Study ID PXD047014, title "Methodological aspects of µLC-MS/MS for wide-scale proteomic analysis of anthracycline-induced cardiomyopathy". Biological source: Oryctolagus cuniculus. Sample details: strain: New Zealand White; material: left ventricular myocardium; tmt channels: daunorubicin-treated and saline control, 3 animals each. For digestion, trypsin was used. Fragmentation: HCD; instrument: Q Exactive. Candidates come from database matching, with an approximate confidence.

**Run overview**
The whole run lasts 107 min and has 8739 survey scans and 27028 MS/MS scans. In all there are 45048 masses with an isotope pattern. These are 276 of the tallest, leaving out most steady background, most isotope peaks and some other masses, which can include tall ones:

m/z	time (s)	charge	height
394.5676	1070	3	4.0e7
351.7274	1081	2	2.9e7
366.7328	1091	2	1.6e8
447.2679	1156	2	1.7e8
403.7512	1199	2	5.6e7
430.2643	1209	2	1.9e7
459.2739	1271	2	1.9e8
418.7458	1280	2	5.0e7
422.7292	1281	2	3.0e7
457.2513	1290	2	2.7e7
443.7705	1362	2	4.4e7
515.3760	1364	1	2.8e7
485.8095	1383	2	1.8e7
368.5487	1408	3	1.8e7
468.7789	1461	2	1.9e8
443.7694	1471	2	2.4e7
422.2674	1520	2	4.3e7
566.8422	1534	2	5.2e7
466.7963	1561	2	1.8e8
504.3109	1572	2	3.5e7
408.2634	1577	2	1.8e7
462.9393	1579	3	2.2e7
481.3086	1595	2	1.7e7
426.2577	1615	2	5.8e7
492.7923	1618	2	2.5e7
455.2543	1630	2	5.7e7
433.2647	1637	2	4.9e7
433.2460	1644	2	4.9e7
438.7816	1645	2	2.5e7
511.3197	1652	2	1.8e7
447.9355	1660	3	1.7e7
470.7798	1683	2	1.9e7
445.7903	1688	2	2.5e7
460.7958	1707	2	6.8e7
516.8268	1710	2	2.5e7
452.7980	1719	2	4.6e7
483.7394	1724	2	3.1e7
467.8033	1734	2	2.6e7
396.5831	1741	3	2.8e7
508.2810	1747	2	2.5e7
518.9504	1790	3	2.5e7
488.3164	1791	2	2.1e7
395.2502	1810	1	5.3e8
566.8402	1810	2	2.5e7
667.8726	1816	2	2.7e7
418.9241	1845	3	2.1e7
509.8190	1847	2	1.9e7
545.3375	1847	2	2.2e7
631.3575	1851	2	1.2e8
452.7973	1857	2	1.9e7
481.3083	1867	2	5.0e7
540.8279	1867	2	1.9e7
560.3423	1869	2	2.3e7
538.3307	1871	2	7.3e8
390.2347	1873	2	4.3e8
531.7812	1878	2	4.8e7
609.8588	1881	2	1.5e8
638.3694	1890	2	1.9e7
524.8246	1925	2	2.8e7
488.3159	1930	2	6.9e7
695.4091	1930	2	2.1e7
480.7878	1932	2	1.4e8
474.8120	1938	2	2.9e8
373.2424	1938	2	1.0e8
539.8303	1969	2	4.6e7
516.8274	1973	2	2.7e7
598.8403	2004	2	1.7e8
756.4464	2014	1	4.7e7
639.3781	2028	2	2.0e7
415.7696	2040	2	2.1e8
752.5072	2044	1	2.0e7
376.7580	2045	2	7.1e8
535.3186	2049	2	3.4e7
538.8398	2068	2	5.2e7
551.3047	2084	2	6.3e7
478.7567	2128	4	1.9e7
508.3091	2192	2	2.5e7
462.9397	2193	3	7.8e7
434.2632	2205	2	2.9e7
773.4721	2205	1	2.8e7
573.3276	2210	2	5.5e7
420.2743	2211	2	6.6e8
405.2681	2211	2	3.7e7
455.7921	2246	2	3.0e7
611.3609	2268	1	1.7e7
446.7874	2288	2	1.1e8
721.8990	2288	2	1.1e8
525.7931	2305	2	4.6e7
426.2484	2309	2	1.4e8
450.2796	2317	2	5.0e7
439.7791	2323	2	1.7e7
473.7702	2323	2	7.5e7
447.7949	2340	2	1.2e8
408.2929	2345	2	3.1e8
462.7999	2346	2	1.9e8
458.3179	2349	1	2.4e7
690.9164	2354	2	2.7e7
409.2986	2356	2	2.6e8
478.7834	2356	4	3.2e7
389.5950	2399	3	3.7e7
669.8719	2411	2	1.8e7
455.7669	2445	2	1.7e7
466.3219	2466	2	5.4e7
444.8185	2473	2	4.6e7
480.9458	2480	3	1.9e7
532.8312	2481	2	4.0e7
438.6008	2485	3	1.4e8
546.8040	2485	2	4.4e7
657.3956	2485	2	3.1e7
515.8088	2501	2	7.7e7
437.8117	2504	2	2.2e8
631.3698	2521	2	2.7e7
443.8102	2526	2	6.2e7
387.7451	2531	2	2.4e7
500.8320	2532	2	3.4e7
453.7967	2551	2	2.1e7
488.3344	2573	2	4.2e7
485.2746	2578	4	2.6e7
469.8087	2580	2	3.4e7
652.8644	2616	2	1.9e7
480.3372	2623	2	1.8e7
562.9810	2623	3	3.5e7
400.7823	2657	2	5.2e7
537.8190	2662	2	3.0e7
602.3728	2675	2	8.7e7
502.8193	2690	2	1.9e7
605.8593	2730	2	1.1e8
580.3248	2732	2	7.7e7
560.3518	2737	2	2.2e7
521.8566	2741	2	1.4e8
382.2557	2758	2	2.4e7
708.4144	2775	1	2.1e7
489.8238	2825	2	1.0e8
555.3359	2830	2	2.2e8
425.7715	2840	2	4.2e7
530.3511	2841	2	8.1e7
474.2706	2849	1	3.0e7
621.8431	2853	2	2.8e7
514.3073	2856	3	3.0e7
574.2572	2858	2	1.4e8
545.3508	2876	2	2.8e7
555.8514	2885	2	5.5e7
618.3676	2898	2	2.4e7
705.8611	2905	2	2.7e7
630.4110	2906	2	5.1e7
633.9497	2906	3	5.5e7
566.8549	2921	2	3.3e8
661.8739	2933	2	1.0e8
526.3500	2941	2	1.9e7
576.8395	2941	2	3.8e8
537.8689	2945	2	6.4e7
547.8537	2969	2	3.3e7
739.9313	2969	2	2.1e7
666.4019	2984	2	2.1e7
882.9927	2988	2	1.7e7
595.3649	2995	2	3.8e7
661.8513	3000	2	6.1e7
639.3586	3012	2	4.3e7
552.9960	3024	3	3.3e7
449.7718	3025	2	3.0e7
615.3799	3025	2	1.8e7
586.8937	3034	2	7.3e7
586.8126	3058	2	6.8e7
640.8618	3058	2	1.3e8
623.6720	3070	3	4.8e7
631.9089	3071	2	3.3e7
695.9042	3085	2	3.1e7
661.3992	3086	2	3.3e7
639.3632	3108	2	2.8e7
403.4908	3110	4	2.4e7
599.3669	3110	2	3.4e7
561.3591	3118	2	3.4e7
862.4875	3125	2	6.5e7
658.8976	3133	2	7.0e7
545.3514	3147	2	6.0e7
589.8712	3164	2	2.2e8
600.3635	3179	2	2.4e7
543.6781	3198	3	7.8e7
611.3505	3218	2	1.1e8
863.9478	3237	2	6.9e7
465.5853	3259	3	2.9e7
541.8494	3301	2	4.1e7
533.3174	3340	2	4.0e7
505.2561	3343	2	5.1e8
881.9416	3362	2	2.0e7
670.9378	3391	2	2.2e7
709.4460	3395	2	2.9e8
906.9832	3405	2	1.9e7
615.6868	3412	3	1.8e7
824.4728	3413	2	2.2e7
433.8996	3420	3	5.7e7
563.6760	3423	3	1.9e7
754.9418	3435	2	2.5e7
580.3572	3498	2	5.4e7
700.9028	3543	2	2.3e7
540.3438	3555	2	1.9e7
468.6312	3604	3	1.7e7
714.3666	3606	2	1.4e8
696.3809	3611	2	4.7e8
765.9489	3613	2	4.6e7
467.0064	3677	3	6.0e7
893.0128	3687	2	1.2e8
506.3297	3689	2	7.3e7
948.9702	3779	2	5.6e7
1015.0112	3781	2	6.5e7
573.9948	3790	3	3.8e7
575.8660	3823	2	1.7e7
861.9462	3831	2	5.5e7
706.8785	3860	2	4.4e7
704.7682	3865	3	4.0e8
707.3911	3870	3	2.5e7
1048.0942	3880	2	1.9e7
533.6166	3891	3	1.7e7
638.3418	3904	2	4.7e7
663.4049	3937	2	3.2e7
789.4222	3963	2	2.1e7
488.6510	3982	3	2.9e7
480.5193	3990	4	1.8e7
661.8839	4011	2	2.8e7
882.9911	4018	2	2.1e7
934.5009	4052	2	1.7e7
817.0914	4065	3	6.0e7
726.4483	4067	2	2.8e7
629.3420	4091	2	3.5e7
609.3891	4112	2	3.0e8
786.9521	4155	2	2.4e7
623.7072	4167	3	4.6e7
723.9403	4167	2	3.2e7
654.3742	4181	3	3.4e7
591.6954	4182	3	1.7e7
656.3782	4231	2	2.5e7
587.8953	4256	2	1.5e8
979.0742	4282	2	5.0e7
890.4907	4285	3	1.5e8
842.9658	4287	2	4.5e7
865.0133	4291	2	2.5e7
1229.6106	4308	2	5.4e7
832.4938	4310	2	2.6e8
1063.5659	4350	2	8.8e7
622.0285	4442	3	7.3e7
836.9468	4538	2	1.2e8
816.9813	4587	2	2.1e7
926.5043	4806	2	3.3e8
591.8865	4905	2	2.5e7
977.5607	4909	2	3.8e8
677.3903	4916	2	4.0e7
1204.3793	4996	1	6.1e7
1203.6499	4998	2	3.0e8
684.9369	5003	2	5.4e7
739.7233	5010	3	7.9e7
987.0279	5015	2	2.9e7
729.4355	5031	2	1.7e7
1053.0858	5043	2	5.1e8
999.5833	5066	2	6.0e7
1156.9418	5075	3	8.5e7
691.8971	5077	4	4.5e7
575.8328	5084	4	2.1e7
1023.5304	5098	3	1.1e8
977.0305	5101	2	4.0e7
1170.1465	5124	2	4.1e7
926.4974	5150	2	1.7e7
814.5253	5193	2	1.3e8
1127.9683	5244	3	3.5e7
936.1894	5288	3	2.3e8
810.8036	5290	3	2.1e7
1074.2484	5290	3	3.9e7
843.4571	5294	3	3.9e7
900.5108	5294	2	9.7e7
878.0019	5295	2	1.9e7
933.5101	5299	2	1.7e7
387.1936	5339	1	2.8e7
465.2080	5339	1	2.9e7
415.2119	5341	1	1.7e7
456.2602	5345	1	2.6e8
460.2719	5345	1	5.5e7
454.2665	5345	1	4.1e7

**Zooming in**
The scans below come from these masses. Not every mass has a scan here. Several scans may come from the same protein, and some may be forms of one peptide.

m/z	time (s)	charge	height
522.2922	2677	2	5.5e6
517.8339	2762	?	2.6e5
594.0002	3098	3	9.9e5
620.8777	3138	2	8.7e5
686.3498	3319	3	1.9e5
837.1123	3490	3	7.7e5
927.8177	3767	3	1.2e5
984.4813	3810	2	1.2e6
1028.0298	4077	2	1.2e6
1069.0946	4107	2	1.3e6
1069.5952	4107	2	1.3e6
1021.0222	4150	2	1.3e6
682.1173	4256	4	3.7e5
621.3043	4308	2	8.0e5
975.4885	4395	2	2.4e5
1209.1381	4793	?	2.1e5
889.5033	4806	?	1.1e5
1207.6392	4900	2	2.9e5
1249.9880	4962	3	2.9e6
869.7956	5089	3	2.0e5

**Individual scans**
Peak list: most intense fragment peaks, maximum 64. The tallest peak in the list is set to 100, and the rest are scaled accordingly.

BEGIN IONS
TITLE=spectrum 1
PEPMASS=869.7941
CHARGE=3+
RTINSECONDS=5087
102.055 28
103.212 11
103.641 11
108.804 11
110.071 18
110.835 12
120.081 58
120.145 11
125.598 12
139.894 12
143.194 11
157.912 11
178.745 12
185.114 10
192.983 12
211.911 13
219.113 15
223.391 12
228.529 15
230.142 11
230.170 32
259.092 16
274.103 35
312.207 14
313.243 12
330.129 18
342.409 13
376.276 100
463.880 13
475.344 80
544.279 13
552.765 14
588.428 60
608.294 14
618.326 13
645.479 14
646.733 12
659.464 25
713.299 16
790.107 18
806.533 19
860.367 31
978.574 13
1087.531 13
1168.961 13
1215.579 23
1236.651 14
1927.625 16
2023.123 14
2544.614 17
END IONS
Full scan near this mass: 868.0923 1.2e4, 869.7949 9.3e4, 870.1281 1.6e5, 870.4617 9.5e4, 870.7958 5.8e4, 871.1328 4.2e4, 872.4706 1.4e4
Interpretation: EFNGQHFILEEAITGDFALVK[+229.1629] (prob. 90%)
Protein: Succinyl-CoA:3-ketoacid-coenzyme A transferase (OXCT1, A0A5F9D0E7)
Identified fragments: 102.055 a1, 110.071 H immonium, 120.081 F immonium, 219.113 int. FA, 230.170 whole tag, 259.092 int. EE, 274.103 int. TGD, 330.129 int. EEA, 376.276 y1, 475.344 y2, 588.428 y3, 608.294 b10^2+, 659.464 y4, 713.299 b6, 806.533 y5, 860.367 b7, 978.574 y7, 1215.579 b10

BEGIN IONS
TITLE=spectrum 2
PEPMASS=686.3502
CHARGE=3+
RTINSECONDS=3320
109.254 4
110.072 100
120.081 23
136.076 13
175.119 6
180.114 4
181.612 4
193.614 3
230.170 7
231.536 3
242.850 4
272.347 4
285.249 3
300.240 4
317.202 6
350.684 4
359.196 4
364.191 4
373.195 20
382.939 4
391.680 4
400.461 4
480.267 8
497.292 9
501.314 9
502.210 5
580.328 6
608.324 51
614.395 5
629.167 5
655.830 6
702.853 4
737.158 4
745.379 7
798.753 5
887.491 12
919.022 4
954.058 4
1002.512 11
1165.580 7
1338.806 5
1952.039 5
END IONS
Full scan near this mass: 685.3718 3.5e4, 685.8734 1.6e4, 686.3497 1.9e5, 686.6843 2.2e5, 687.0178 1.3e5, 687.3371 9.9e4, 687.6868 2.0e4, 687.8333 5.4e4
Interpretation: [+229.1629]-SYQHFYDGSEIVVAGR (prob. 99%)
Protein: Inter-alpha-trypsin inhibitor heavy chain H3 (ITIH3, Q9GLY5)
Identified fragments: 110.072 H immonium, 120.081 F immonium, 136.076 Y immonium, 175.119 y1, 230.170 whole tag, 317.202 b1, 364.191 b4-18^2+, 373.195 b4^2+, 480.267 b2, 501.314 y5, 580.328 a3, 608.324 b3, 614.395 y6, 745.379 b4, 887.491 y9, 1002.512 y10, 1165.580 y11

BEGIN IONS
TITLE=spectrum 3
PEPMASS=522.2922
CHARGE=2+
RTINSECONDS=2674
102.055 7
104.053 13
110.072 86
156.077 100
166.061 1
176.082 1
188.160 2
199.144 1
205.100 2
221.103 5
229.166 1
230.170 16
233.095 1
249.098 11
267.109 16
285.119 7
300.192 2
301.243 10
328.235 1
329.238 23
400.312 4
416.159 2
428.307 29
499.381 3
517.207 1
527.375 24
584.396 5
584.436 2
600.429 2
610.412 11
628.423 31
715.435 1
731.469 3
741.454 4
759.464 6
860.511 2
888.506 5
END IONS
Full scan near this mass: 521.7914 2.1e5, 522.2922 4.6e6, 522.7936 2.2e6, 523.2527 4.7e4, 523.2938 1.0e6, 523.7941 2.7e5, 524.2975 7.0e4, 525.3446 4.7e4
Interpretation: [+229.1629]-VVVTMEH (prob. 99%)
Protein: Succinyl-CoA:3-ketoacid-coenzyme A transferase (OXCT1, A0A5F9D0E7)
Identified fragments: 102.055 E immonium, 104.053 M immonium, 110.072 H immonium, 156.077 y1, 199.144 int. VV, 205.100 int. TM-28, 230.170 whole tag, 233.095 int. TM, 267.109 y2-18, 285.119 y2, 300.192 int. VVT, 301.243 a1, 329.238 b1, 400.312 a2, 416.159 y3, 428.307 b2, 499.381 a3, 517.207 y4, 527.375 b3, 600.429 a4, 610.412 b4-18, 628.423 b4, 731.469 a5, 741.454 b5-18, 759.464 b5, 860.511 a6, 888.506 b6

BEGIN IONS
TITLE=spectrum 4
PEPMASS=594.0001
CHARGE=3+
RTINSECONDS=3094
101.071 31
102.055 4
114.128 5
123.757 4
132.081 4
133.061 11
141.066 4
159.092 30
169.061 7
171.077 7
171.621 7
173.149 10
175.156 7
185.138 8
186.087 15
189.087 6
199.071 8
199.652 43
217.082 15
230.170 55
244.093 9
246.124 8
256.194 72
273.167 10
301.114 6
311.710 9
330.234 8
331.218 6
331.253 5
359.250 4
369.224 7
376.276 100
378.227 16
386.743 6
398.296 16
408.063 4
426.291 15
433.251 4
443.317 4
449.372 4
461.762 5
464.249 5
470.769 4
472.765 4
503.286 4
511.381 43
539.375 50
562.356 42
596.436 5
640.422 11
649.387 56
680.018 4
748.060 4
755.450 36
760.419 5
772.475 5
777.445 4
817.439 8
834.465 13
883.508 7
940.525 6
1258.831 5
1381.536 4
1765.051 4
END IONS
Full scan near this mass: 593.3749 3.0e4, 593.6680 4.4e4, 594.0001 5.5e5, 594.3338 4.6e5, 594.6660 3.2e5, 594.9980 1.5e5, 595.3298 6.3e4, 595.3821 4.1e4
Interpretation: unassigned

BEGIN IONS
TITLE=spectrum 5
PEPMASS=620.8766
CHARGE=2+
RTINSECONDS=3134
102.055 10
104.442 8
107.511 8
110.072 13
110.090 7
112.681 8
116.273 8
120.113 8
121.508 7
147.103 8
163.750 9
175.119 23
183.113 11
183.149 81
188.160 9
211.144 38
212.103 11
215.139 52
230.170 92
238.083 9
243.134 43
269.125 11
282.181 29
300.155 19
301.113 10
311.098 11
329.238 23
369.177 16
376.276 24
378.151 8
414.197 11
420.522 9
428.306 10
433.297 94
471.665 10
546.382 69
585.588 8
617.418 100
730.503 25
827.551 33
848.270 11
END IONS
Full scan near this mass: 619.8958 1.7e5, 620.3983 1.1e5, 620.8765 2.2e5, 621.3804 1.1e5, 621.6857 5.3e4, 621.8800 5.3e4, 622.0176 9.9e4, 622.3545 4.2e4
Interpretation: LEGNPIALGK[+229.1629] (prob. 99%)
Protein: Mimecan (OGN, Q8MJF1)
Identified fragments: 102.055 E immonium, 183.149 int. PI-28, 211.144 int. PI, 212.103 int. NP, 215.139 a2, 230.170 whole tag, 243.134 b2, 269.125 int. GNP, 282.181 int. PIA, 300.155 b3, 301.113 int. EGN, 376.276 y1, 414.197 b4, 433.297 y2, 546.382 y3, 617.418 y4, 730.503 y5, 827.551 y6

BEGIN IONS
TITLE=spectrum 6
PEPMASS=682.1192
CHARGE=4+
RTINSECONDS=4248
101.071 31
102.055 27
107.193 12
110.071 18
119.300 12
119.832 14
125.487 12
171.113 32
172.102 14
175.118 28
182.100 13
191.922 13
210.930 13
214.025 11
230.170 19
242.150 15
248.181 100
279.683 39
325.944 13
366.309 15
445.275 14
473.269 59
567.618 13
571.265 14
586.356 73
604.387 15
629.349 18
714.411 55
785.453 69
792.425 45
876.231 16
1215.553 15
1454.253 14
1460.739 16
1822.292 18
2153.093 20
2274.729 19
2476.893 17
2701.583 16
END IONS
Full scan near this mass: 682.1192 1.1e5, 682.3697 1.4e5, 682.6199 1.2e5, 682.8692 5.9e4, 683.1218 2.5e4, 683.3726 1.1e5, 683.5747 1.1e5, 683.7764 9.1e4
Interpretation: no peptide assigned

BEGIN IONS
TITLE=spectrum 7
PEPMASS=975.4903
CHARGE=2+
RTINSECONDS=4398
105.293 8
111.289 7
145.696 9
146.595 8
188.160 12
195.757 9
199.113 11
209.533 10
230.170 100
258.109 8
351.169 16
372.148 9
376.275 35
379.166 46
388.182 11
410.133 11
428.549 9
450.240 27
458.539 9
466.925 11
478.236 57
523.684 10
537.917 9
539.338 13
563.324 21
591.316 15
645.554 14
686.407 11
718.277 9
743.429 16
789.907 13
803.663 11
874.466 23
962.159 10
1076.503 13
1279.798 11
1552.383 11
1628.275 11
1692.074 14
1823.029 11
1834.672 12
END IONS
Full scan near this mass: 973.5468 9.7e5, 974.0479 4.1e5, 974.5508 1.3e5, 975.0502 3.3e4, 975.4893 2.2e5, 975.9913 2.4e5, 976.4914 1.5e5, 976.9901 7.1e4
Interpretation: [+229.1629]-C[+45.9877]VINNQEMGFYK[+229.1629] (prob. 99%)
Protein: Spectrin beta chain (SPTBN1, G1SN11)
Identified fragments: 230.170 whole tag, 258.109 int. QE, 351.169 a1, 372.148 int. NQE, 376.275 y1, 379.166 b1, 450.240 a2, 478.236 b2, 539.338 y2, 563.324 a3, 591.316 b3, 686.407 y3, 743.429 y4, 874.466 y5, 1076.503 b7

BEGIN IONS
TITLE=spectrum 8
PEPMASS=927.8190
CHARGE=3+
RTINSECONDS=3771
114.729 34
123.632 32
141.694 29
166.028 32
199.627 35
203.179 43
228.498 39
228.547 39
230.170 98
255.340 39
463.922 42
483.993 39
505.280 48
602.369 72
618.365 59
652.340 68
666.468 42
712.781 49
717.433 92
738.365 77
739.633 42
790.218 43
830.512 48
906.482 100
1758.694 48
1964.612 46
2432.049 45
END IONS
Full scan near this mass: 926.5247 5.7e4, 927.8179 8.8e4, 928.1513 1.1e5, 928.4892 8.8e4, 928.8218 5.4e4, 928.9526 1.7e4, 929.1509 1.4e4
Interpretation: [+229.1629]-STSIVIM[+15.9949]LTDGDANSGESRPEK[+229.1629] (prob. 90%)
Protein: Inter-alpha-trypsin inhibitor heavy chain H3 (ITIH3, Q9GLY5)
Identified fragments: 230.170 whole tag, 505.280 b3, 602.369 y3, 618.365 b4, 652.340 y10^2+, 717.433 b5, 738.365 y12^2+, 830.512 b6, 906.482 parent-64^3+

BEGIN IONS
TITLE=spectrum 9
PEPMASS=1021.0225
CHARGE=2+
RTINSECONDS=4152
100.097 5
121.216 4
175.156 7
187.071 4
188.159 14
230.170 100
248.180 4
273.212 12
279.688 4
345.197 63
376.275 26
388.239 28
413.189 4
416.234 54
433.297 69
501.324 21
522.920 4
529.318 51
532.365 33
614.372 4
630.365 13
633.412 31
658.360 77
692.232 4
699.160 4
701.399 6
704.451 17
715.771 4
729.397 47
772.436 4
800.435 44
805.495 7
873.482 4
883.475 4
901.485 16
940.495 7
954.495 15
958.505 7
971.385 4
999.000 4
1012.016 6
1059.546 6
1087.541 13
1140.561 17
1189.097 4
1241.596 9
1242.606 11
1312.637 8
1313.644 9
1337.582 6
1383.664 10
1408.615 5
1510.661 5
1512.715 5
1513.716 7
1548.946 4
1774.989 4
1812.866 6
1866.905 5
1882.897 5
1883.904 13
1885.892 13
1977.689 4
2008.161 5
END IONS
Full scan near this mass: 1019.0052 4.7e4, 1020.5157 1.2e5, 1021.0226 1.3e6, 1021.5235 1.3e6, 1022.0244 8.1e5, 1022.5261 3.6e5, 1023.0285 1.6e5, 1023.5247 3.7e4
Interpretation: [+229.1629]-DALEAATGEC[+45.9877]TATVGK[+229.1629] (prob. 99%)
Protein: Kininogen 1 (KNG1, A0A5F9CHF0)
Identified fragments: 187.071 int. GE, 230.170 whole tag, 345.197 b1, 376.275 y1, 388.239 a2, 416.234 b2, 433.297 y2, 501.324 a3, 529.318 b3, 532.365 y3, 630.365 a4, 633.412 y4, 658.360 b4, 701.399 a5, 704.451 y5, 729.397 b5, 772.436 a6, 800.435 b6, 805.495 y6, 873.482 a7, 883.475 b7-18, 901.485 b7, 940.495 b8-18, 954.495 y7, 958.505 b8, 1012.016 parent-18^2+, 1059.546 a9, 1087.541 b9, 1140.561 y9, 1241.596 y10, 1242.606 y10 M+1, 1312.637 y11, 1313.644 y11 M+1, 1337.582 b11, 1383.664 y12, 1408.615 b12, 1512.715 y13, 1513.716 y13 M+1

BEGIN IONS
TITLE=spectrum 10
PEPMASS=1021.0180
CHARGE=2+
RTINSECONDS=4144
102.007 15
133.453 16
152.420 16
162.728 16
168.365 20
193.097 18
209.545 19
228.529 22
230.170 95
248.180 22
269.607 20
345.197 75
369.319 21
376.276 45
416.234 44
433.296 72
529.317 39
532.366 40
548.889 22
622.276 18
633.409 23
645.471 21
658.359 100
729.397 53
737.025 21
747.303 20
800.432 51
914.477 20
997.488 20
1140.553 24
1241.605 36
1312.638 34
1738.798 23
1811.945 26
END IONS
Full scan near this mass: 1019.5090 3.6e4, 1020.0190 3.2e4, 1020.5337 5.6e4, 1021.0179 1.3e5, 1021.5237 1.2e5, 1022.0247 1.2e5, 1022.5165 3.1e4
Same precursor as scan 9 and at about the same time. Shared peaks include that scan's b6, y1, y2, y3, y4, y9, y10 and y11.
Interpretation: [+229.1629]-DALEAATGEC[+45.9877]TATVGK[+229.1629] (prob. 99%)
Protein: Kininogen 1 (KNG1, A0A5F9CHF0)
Identified fragments: 230.170 whole tag, 345.197 b1, 376.276 y1, 416.234 b2, 433.296 y2, 529.317 b3, 532.366 y3, 633.409 y4, 658.359 b4, 729.397 b5, 800.432 b6, 1140.553 y9, 1241.605 y10, 1312.638 y11

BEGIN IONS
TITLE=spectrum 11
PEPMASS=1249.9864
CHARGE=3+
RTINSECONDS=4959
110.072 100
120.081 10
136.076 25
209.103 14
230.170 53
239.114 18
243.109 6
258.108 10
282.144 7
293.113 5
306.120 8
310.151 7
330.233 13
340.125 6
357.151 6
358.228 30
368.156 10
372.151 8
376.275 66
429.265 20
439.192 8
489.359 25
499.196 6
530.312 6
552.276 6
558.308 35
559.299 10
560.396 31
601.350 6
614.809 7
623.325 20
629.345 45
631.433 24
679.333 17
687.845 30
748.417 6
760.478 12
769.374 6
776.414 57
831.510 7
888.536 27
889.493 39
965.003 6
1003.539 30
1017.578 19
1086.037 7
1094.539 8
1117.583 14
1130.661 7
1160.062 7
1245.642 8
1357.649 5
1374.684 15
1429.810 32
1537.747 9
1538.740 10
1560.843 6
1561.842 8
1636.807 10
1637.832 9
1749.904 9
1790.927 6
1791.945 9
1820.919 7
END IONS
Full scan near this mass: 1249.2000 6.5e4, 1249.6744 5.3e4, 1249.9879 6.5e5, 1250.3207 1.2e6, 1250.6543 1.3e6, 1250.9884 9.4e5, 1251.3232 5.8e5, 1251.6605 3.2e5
Interpretation: [+229.1629]-QAEAFLNNQEYVLAHTEMPTTLEGAEAAIK[+229.1629] (prob. 99%)
Protein: Spectrin beta chain (SPTBN1, G1SN11)
Identified fragments: 110.072 H immonium, 120.081 F immonium, 136.076 Y immonium, 209.103 int. AH, 230.170 whole tag, 239.114 int. HT, 243.109 int. NQ, 258.108 int. QE, 293.113 int. EY, 310.151 int. AHT, 330.233 a1, 357.151 int. NNQ, 358.228 b1, 368.156 int. HTE, 372.151 int. NQE, 376.275 y1, 429.265 b2, 439.192 int. AHTE, 489.359 y2, 499.196 int. HTEM, 530.312 a3, 558.308 b3, 560.396 y3, 601.350 a4, 629.345 b4, 631.433 y4, 748.417 a5, 760.478 y5, 776.414 b5, 831.510 y6, 888.536 y7, 889.493 b6, 1003.539 b7, 1017.578 y8, 1086.037 b17-17^2+, 1094.539 b17^2+, 1117.583 b8, 1130.661 y9, 1160.062 b18^2+, 1245.642 b9, 1357.649 b10-17, 1374.684 b10, 1429.810 y12, 1537.747 b11, 1538.740 b11 M+1, 1560.843 y13, 1561.842 y13 M+1, 1636.807 b12, 1749.904 b13, 1790.927 y15, 1791.945 y15 M+1

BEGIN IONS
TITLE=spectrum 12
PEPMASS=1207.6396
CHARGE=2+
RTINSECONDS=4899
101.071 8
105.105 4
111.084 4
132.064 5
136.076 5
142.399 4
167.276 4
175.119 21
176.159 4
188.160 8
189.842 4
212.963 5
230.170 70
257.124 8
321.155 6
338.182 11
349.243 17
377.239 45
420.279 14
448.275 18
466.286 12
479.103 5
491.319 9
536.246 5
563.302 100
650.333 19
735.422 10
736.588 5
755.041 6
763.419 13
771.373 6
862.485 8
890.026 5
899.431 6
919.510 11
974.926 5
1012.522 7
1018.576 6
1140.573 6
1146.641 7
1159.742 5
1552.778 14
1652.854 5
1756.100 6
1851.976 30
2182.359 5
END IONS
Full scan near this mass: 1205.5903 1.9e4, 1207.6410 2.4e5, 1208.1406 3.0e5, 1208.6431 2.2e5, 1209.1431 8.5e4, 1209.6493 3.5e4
Interpretation: [+229.1629]-FAN[+0.9840]SLVGVQQQLQAFNTYR (prob. 99%)
Protein: Spectrin beta chain (SPTBN1, G1SN11)
Identified fragments: 101.071 Q immonium, 136.076 Y immonium, 175.119 y1, 230.170 whole tag, 257.124 int. QQ, 321.155 y2-17, 338.182 y2, 349.243 a1, 377.239 b1, 420.279 a2, 448.275 b2, 536.246 y4-17, 563.302 b3, 650.333 b4, 735.422 a5, 763.419 b5, 771.373 y6, 862.485 b6, 899.431 y7, 919.510 b7, 1012.522 y8, 1018.576 b8, 1140.573 y9, 1146.641 b9, 1552.778 y13, 1851.976 y16

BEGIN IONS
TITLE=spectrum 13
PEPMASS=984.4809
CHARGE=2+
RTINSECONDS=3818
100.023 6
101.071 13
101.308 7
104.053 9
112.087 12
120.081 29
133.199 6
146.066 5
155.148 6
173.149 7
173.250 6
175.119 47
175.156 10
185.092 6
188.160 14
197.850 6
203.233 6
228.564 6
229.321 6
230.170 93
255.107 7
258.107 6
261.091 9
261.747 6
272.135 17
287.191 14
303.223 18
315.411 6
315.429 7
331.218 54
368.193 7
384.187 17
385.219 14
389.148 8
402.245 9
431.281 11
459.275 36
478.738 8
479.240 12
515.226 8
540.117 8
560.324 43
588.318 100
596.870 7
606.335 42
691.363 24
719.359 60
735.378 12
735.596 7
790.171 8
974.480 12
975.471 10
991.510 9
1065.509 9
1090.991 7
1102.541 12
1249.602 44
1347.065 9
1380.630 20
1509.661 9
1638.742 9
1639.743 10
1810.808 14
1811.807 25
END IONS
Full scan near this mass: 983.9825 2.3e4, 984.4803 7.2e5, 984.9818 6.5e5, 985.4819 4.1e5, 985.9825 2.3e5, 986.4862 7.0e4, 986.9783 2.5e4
Interpretation: [+229.1629]-TQEMPSAQMEGFLNR (prob. 99%)
Protein: Spectrin beta chain (SPTBN1, G1SN11)
Identified fragments: 101.071 Q immonium, 104.053 M immonium, 112.087 R-17 immonium, 120.081 F immonium, 175.119 y1, 185.092 int. PS, 230.170 whole tag, 258.107 int. QE, 261.091 int. EM, 272.135 y2-17, 303.223 a1, 331.218 b1, 384.187 int. PSAQ, 385.219 y3-17, 389.148 int. QEM, 402.245 y3, 431.281 a2, 459.275 b2, 515.226 int. PSAQM, 560.324 a3, 588.318 b3, 606.335 y5, 691.363 a4, 719.359 b4, 735.378 y6, 974.480 b7, 975.471 parent-18^2+, 1065.509 y9, 1102.541 b8, 1249.602 y11, 1380.630 y12

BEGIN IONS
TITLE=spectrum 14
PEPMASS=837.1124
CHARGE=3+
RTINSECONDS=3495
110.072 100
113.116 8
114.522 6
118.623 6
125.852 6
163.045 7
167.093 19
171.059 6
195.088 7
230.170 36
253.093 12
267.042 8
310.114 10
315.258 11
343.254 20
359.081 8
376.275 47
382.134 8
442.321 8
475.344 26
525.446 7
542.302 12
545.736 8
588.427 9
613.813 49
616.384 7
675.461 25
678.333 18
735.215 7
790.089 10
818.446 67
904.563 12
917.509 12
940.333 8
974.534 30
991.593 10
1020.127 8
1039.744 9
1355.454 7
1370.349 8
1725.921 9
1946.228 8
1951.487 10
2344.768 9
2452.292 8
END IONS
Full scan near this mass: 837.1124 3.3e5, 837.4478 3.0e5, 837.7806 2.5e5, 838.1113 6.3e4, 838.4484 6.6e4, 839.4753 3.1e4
Interpretation: [+229.1629]-IVSSSDVGHDEYSTQSLVK[+229.1629] (prob. 99%)
Protein: Spectrin beta chain (SPTBN1, G1SN11)
Identified fragments: 110.072 H immonium, 167.093 int. GH-28, 195.088 int. GH, 230.170 whole tag, 253.093 int. HD, 310.114 int. GHD, 315.258 a1, 343.254 b1, 376.275 y1, 382.134 int. HDE, 442.321 b2, 475.344 y2, 588.427 y3, 613.813 b10^2+, 616.384 b4, 675.461 y4, 678.333 b11^2+, 818.446 b6, 904.563 y6, 917.509 b7, 974.534 b8, 991.593 y7

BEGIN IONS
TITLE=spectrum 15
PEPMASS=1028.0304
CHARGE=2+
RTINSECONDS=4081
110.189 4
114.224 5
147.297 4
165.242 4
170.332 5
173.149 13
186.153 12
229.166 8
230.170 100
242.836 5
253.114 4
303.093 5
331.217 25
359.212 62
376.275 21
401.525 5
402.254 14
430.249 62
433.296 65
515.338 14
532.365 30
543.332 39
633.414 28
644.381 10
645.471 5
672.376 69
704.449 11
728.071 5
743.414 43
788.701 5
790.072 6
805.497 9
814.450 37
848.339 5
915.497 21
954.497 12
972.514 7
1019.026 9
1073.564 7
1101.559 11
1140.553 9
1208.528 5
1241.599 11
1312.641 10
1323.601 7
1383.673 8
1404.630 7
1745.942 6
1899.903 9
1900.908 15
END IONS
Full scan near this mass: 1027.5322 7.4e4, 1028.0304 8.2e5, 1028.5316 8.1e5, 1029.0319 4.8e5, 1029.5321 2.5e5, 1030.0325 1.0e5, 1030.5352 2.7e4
Interpretation: [+229.1629]-EALEAATGEC[+45.9877]TATVGK[+229.1629] (prob. 99%)
Protein: a variant or close relative of Kininogen 1 (KNG1, A0A5F9CHF0)
Identified fragments: 230.170 whole tag, 331.217 a1, 359.212 b1, 376.275 y1, 402.254 a2, 430.249 b2, 433.296 y2, 515.338 a3, 532.365 y3, 543.332 b3, 633.414 y4, 644.381 a4, 672.376 b4, 704.449 y5, 743.414 b5, 805.497 y6, 814.450 b6, 915.497 b7, 954.497 y7, 972.514 b8, 1019.026 parent-18^2+, 1073.564 a9, 1101.559 b9, 1140.553 y9, 1241.599 y10, 1312.641 y11, 1383.673 y12, 1404.630 b12-18

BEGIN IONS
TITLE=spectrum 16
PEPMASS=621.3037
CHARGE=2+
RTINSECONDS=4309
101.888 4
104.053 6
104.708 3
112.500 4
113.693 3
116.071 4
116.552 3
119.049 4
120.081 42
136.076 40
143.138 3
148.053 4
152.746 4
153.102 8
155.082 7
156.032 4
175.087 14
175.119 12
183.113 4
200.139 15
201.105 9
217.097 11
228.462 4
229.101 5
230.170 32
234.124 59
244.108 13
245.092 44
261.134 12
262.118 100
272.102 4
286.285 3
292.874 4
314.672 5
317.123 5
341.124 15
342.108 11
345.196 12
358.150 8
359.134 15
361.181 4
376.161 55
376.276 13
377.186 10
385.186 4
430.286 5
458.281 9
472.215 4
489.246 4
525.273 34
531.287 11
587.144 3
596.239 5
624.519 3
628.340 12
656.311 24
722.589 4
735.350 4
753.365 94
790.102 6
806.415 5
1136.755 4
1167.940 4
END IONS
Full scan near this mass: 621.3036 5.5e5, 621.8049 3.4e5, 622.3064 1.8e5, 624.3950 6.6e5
Interpretation: NFNLPMC[+45.9877]K[+229.1629] (prob. 99%)
Protein: Succinyl-CoA:3-ketoacid-coenzyme A transferase (OXCT1, A0A5F9D0E7)
Identified fragments: 104.053 M immonium, 120.081 F immonium, 201.105 int. PM-28, 229.101 int. PM, 230.170 whole tag, 234.124 a2, 244.108 b2-18, 245.092 b2-17, 262.118 b2, 358.150 b3-18, 359.134 b3-17, 376.161 b3, 376.276 y1, 377.186 y4^2+, 472.215 b4-17, 489.246 b4, 525.273 y2, 656.311 y3, 735.350 y4-18, 753.365 y4

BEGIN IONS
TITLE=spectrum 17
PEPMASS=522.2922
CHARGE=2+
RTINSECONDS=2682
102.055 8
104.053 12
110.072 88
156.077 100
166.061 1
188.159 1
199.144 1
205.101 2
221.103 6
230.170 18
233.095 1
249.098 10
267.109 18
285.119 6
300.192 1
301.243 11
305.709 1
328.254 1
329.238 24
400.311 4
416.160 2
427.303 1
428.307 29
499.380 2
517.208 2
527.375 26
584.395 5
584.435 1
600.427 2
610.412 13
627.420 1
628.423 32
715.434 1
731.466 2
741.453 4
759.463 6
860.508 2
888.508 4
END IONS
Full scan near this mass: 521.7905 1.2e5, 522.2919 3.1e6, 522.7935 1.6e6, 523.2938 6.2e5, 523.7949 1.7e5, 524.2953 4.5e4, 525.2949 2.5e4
Same precursor as scan 3 and at about the same time. The peaks in common include that scan's b3, b4, b5, b6, y1, y2, y3 and y4.
Interpretation: [+229.1629]-VVVTMEH (prob. 99%)
Protein: Succinyl-CoA:3-ketoacid-coenzyme A transferase (OXCT1, A0A5F9D0E7)
Identified fragments: 102.055 E immonium, 104.053 M immonium, 110.072 H immonium, 156.077 y1, 199.144 int. VV, 205.101 int. TM-28, 230.170 whole tag, 233.095 int. TM, 267.109 y2-18, 285.119 y2, 300.192 int. VVT, 301.243 a1, 329.238 b1, 400.311 a2, 416.160 y3, 428.307 b2, 499.380 a3, 517.208 y4, 527.375 b3, 600.427 a4, 610.412 b4-18, 628.423 b4, 731.466 a5, 741.453 b5-18, 759.463 b5, 860.508 a6, 888.508 b6

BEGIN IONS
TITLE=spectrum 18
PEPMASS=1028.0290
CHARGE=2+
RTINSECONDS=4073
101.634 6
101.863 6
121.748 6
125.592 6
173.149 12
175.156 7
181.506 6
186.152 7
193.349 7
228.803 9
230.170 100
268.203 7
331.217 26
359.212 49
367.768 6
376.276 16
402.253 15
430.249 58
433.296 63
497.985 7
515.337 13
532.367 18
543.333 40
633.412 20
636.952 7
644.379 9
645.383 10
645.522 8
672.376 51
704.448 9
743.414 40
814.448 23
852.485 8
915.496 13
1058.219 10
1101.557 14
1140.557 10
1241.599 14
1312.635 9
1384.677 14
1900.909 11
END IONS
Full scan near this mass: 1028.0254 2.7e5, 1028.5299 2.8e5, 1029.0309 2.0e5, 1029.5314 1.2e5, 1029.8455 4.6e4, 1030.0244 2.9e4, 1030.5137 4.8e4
The same precursor as scan 15 and at about the same time. The peaks in common include that scan's y1, y2, y3, y4, y5, y9, y10 and y11.
Interpretation: [+229.1629]-EALEAATGEC[+45.9877]TATVGK[+229.1629] (prob. 99%)
Protein: a variant or close relative of Kininogen 1 (KNG1, A0A5F9CHF0)
Identified fragments: 230.170 whole tag, 331.217 a1, 359.212 b1, 376.276 y1, 402.253 a2, 430.249 b2, 433.296 y2, 515.337 a3, 532.367 y3, 543.333 b3, 633.412 y4, 644.379 a4, 672.376 b4, 704.448 y5, 743.414 b5, 814.448 b6, 915.496 b7, 1101.557 b9, 1140.557 y9, 1241.599 y10, 1312.635 y11

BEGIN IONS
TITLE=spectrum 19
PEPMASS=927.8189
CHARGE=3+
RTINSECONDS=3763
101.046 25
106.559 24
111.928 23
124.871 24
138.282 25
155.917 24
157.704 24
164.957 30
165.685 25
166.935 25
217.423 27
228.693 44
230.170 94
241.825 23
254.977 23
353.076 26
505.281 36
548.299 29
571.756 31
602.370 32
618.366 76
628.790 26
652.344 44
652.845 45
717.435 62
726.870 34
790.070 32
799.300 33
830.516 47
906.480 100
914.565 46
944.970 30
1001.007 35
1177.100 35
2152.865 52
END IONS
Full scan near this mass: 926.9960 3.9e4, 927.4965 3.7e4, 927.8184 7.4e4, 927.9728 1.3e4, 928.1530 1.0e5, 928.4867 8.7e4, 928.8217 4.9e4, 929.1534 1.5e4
Same precursor as scan 8 and at about the same time. The peaks in common include scan 8's b3, b4, b5, b6, y3 and y10^2+.
Interpretation: [+229.1629]-STSIVIM[+15.9949]LTDGDANSGESRPEK[+229.1629] (prob. 90%)
Protein: Inter-alpha-trypsin inhibitor heavy chain H3 (ITIH3, Q9GLY5)
Identified fragments: 230.170 whole tag, 505.281 b3, 602.370 y3, 618.366 b4, 652.344 y10^2+, 652.845 y10^2+ M+1, 717.435 b5, 830.516 b6, 906.480 parent-64^3+

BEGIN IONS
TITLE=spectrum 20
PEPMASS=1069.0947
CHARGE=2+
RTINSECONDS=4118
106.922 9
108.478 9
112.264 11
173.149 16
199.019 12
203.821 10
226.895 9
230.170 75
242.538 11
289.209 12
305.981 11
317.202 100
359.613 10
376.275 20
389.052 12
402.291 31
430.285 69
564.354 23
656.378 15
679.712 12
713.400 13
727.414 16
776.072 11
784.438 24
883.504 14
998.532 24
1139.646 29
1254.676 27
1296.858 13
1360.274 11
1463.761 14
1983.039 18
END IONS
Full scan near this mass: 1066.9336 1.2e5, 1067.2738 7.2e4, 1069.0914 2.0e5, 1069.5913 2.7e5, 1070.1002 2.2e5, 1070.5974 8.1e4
Interpretation: [+229.1629]-SLPEGAVN[+0.9840]GIEIYSTK[+229.1629] (prob. 90%)
Protein: Inter-alpha-trypsin inhibitor heavy chain H3 (ITIH3, Q9GLY5)
Identified fragments: 230.170 whole tag, 289.209 a1, 317.202 b1, 376.275 y1, 402.291 a2, 430.285 b2, 564.354 y3, 656.378 b4, 713.400 b5, 727.414 y4, 784.438 b6, 883.504 b7, 998.532 b8, 1139.646 y8, 1254.676 y9

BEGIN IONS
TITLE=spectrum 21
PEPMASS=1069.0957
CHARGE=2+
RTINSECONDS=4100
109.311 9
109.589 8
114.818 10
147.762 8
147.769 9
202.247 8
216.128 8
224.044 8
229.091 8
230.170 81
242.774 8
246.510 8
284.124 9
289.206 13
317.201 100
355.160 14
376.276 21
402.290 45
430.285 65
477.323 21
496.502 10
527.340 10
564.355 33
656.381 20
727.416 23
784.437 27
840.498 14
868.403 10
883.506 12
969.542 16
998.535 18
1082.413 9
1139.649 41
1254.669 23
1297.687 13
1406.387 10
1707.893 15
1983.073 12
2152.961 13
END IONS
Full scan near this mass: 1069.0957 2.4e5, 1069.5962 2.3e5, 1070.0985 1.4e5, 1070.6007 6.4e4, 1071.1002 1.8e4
Same precursor as scan 20 and at about the same time. Recurring here: scan 20's b6, b7, b8, y1, y3, y4, y8 and y9.
Interpretation: [+229.1629]-SLPEGAVN[+0.9840]GIEIYSTK[+229.1629] (prob. 99%)
Protein: Inter-alpha-trypsin inhibitor heavy chain H3 (ITIH3, Q9GLY5)
Identified fragments: 230.170 whole tag, 284.124 int. PEG, 289.206 a1, 317.201 b1, 355.160 int. PEGA, 376.276 y1, 402.290 a2, 430.285 b2, 477.323 y2, 527.340 b3, 564.355 y3, 656.381 b4, 727.416 y4, 784.437 b6, 840.498 y5, 883.506 b7, 969.542 y6, 998.535 b8, 1139.649 y8, 1254.669 y9, 1297.687 b11, 1707.893 y14

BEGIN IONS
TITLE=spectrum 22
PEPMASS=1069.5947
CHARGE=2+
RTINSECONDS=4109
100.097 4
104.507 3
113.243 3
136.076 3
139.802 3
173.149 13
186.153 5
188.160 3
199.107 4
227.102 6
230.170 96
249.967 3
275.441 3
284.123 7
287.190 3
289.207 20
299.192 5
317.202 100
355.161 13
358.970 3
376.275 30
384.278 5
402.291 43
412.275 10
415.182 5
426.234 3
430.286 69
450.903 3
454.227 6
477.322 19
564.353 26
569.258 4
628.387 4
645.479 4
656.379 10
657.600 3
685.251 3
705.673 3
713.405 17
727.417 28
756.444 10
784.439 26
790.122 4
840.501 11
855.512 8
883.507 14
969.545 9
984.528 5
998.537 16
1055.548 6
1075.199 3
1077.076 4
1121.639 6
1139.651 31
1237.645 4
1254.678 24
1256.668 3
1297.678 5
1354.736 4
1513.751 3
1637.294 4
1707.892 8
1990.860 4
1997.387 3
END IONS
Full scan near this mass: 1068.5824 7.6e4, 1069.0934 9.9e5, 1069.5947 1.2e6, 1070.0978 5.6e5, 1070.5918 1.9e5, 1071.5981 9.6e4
Interpretation: [+229.1629]-SLPEGAVN[+0.9840]GIEIYSTK[+229.1629] picked at isotope +1 (prob. 90%)
Protein: Inter-alpha-trypsin inhibitor heavy chain H3 (ITIH3, Q9GLY5)
Identified fragments: 136.076 Y immonium, 199.107 int. PE-28, 227.102 int. PE, 230.170 whole tag, 284.123 int. PEG, 289.207 a1, 317.202 b1, 355.161 int. PEGA, 376.275 y1, 402.291 a2, 412.275 b2-18, 415.182 int. N[+0.9840]GIE, 430.286 b2, 454.227 int. PEGAV, 477.322 y2, 564.353 y3, 569.258 int. PEGAVN[+0.9840], 628.387 a4, 656.379 b4, 713.405 b5, 727.417 y4, 756.444 a6, 784.439 b6, 840.501 y5, 855.512 a7, 883.507 b7, 969.545 y6, 998.537 b8, 1055.548 b9, 1121.639 y8-18, 1139.651 y8, 1237.645 y9-17, 1254.678 y9, 1297.678 b11, 1707.892 y14

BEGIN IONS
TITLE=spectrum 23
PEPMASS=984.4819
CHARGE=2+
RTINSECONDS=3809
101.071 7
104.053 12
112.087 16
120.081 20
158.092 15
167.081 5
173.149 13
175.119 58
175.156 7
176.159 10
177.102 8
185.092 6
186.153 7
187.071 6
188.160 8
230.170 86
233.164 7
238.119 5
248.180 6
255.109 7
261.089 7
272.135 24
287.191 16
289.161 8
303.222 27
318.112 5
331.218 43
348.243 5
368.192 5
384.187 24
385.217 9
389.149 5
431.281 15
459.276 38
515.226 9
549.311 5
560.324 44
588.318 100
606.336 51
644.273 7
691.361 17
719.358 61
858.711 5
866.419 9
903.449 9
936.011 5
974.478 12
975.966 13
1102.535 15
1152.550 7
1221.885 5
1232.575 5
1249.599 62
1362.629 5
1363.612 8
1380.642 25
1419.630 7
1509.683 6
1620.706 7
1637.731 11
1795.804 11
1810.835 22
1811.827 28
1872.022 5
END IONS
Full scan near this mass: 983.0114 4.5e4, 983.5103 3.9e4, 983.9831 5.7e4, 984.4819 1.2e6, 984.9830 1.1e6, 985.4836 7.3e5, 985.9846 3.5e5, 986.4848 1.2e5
The same precursor as scan 13 and at about the same time. Shared peaks include scan 13's b3, b4, b7, b8, y1, y5, y11 and y12.
Interpretation: [+229.1629]-TQEMPSAQMEGFLNR (prob. 99%)
Protein: Spectrin beta chain (SPTBN1, G1SN11)
Identified fragments: 101.071 Q immonium, 104.053 M immonium, 112.087 R-17 immonium, 120.081 F immonium, 158.092 y1-17, 167.081 int. PS-18, 175.119 y1, 185.092 int. PS, 187.071 int. EG, 230.170 whole tag, 261.089 int. EM, 272.135 y2-17, 289.161 y2, 303.222 a1, 318.112 int. MEG, 331.218 b1, 384.187 int. PSAQ, 385.217 y3-17, 389.149 int. QEM, 431.281 a2, 459.276 b2, 515.226 int. PSAQM, 549.311 y4, 560.324 a3, 588.318 b3, 606.336 y5, 644.273 int. PSAQME, 691.361 a4, 719.358 b4, 866.419 y7, 903.449 b6, 974.478 b7, 975.966 parent-17^2+, 1102.535 b8, 1152.550 y10, 1232.575 y11-17, 1249.599 y11, 1362.629 b10, 1363.612 y12-17, 1380.642 y12, 1419.630 b11, 1509.683 y13, 1620.706 y14-17, 1637.731 y14

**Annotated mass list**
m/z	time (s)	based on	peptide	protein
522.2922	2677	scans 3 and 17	[+229.1629]-VVVTMEH	OXCT1
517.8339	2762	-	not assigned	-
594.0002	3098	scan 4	not assigned	-
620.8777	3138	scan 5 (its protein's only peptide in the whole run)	LEGNPIALGK[+229.1629]	OGN (rests on one peptide)
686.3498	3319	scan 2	[+229.1629]-SYQHFYDGSEIVVAGR	ITIH3
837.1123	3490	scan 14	[+229.1629]-IVSSSDVGHDEYSTQSLVK[+229.1629]	SPTBN1
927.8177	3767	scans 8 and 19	[+229.1629]-STSIVIM[+15.9949]LTDGDANSGESRPEK[+229.1629]	ITIH3
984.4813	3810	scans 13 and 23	[+229.1629]-TQEMPSAQMEGFLNR	SPTBN1
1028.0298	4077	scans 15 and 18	[+229.1629]-EALEAATGEC[+45.9877]TATVGK[+229.1629]	a variant or close relative of KNG1
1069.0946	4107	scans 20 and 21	[+229.1629]-SLPEGAVN[+0.9840]GIEIYSTK[+229.1629]	ITIH3
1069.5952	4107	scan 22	[+229.1629]-SLPEGAVN[+0.9840]GIEIYSTK[+229.1629] picked at isotope +1	ITIH3
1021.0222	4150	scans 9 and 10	[+229.1629]-DALEAATGEC[+45.9877]TATVGK[+229.1629]	KNG1
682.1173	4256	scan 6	not assigned	-
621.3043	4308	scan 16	NFNLPMC[+45.9877]K[+229.1629]	OXCT1
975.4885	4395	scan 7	[+229.1629]-C[+45.9877]VINNQEMGFYK[+229.1629]	SPTBN1
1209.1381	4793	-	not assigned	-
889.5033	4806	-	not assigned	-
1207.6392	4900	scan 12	[+229.1629]-FAN[+0.9840]SLVGVQQQLQAFNTYR	SPTBN1
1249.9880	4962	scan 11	[+229.1629]-QAEAFLNNQEYVLAHTEMPTTLEGAEAAIK[+229.1629]	SPTBN1
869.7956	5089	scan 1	EFNGQHFILEEAITGDFALVK[+229.1629]	OXCT1

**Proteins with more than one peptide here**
- Scans 1, 3, 16 and 17: 3 peptides of Succinyl-CoA:3-ketoacid-coenzyme A transferase (OXCT1, A0A5F9D0E7). These scans cover residues 191-211, 229-236 and 437-443 of its 520 residues.
- Scans 2, 8, 19, 20, 21 and 22: 3 peptides of Inter-alpha-trypsin inhibitor heavy chain H3 (ITIH3, Q9GLY5). These scans cover residues 34-49, 386-407 and 491-506 of its 903 residues.
- Scans 7, 11, 12, 13, 14 and 23: 5 peptides of Spectrin beta chain (SPTBN1, G1SN11). These scans cover residues 330-348, 766-784, 1180-1209, 1985-1999 and 2020-2031 of its 2156 residues.
- Scans 9, 10, 15 and 18: 2 peptides of Kininogen 1 (KNG1, A0A5F9CHF0) or of its close relatives.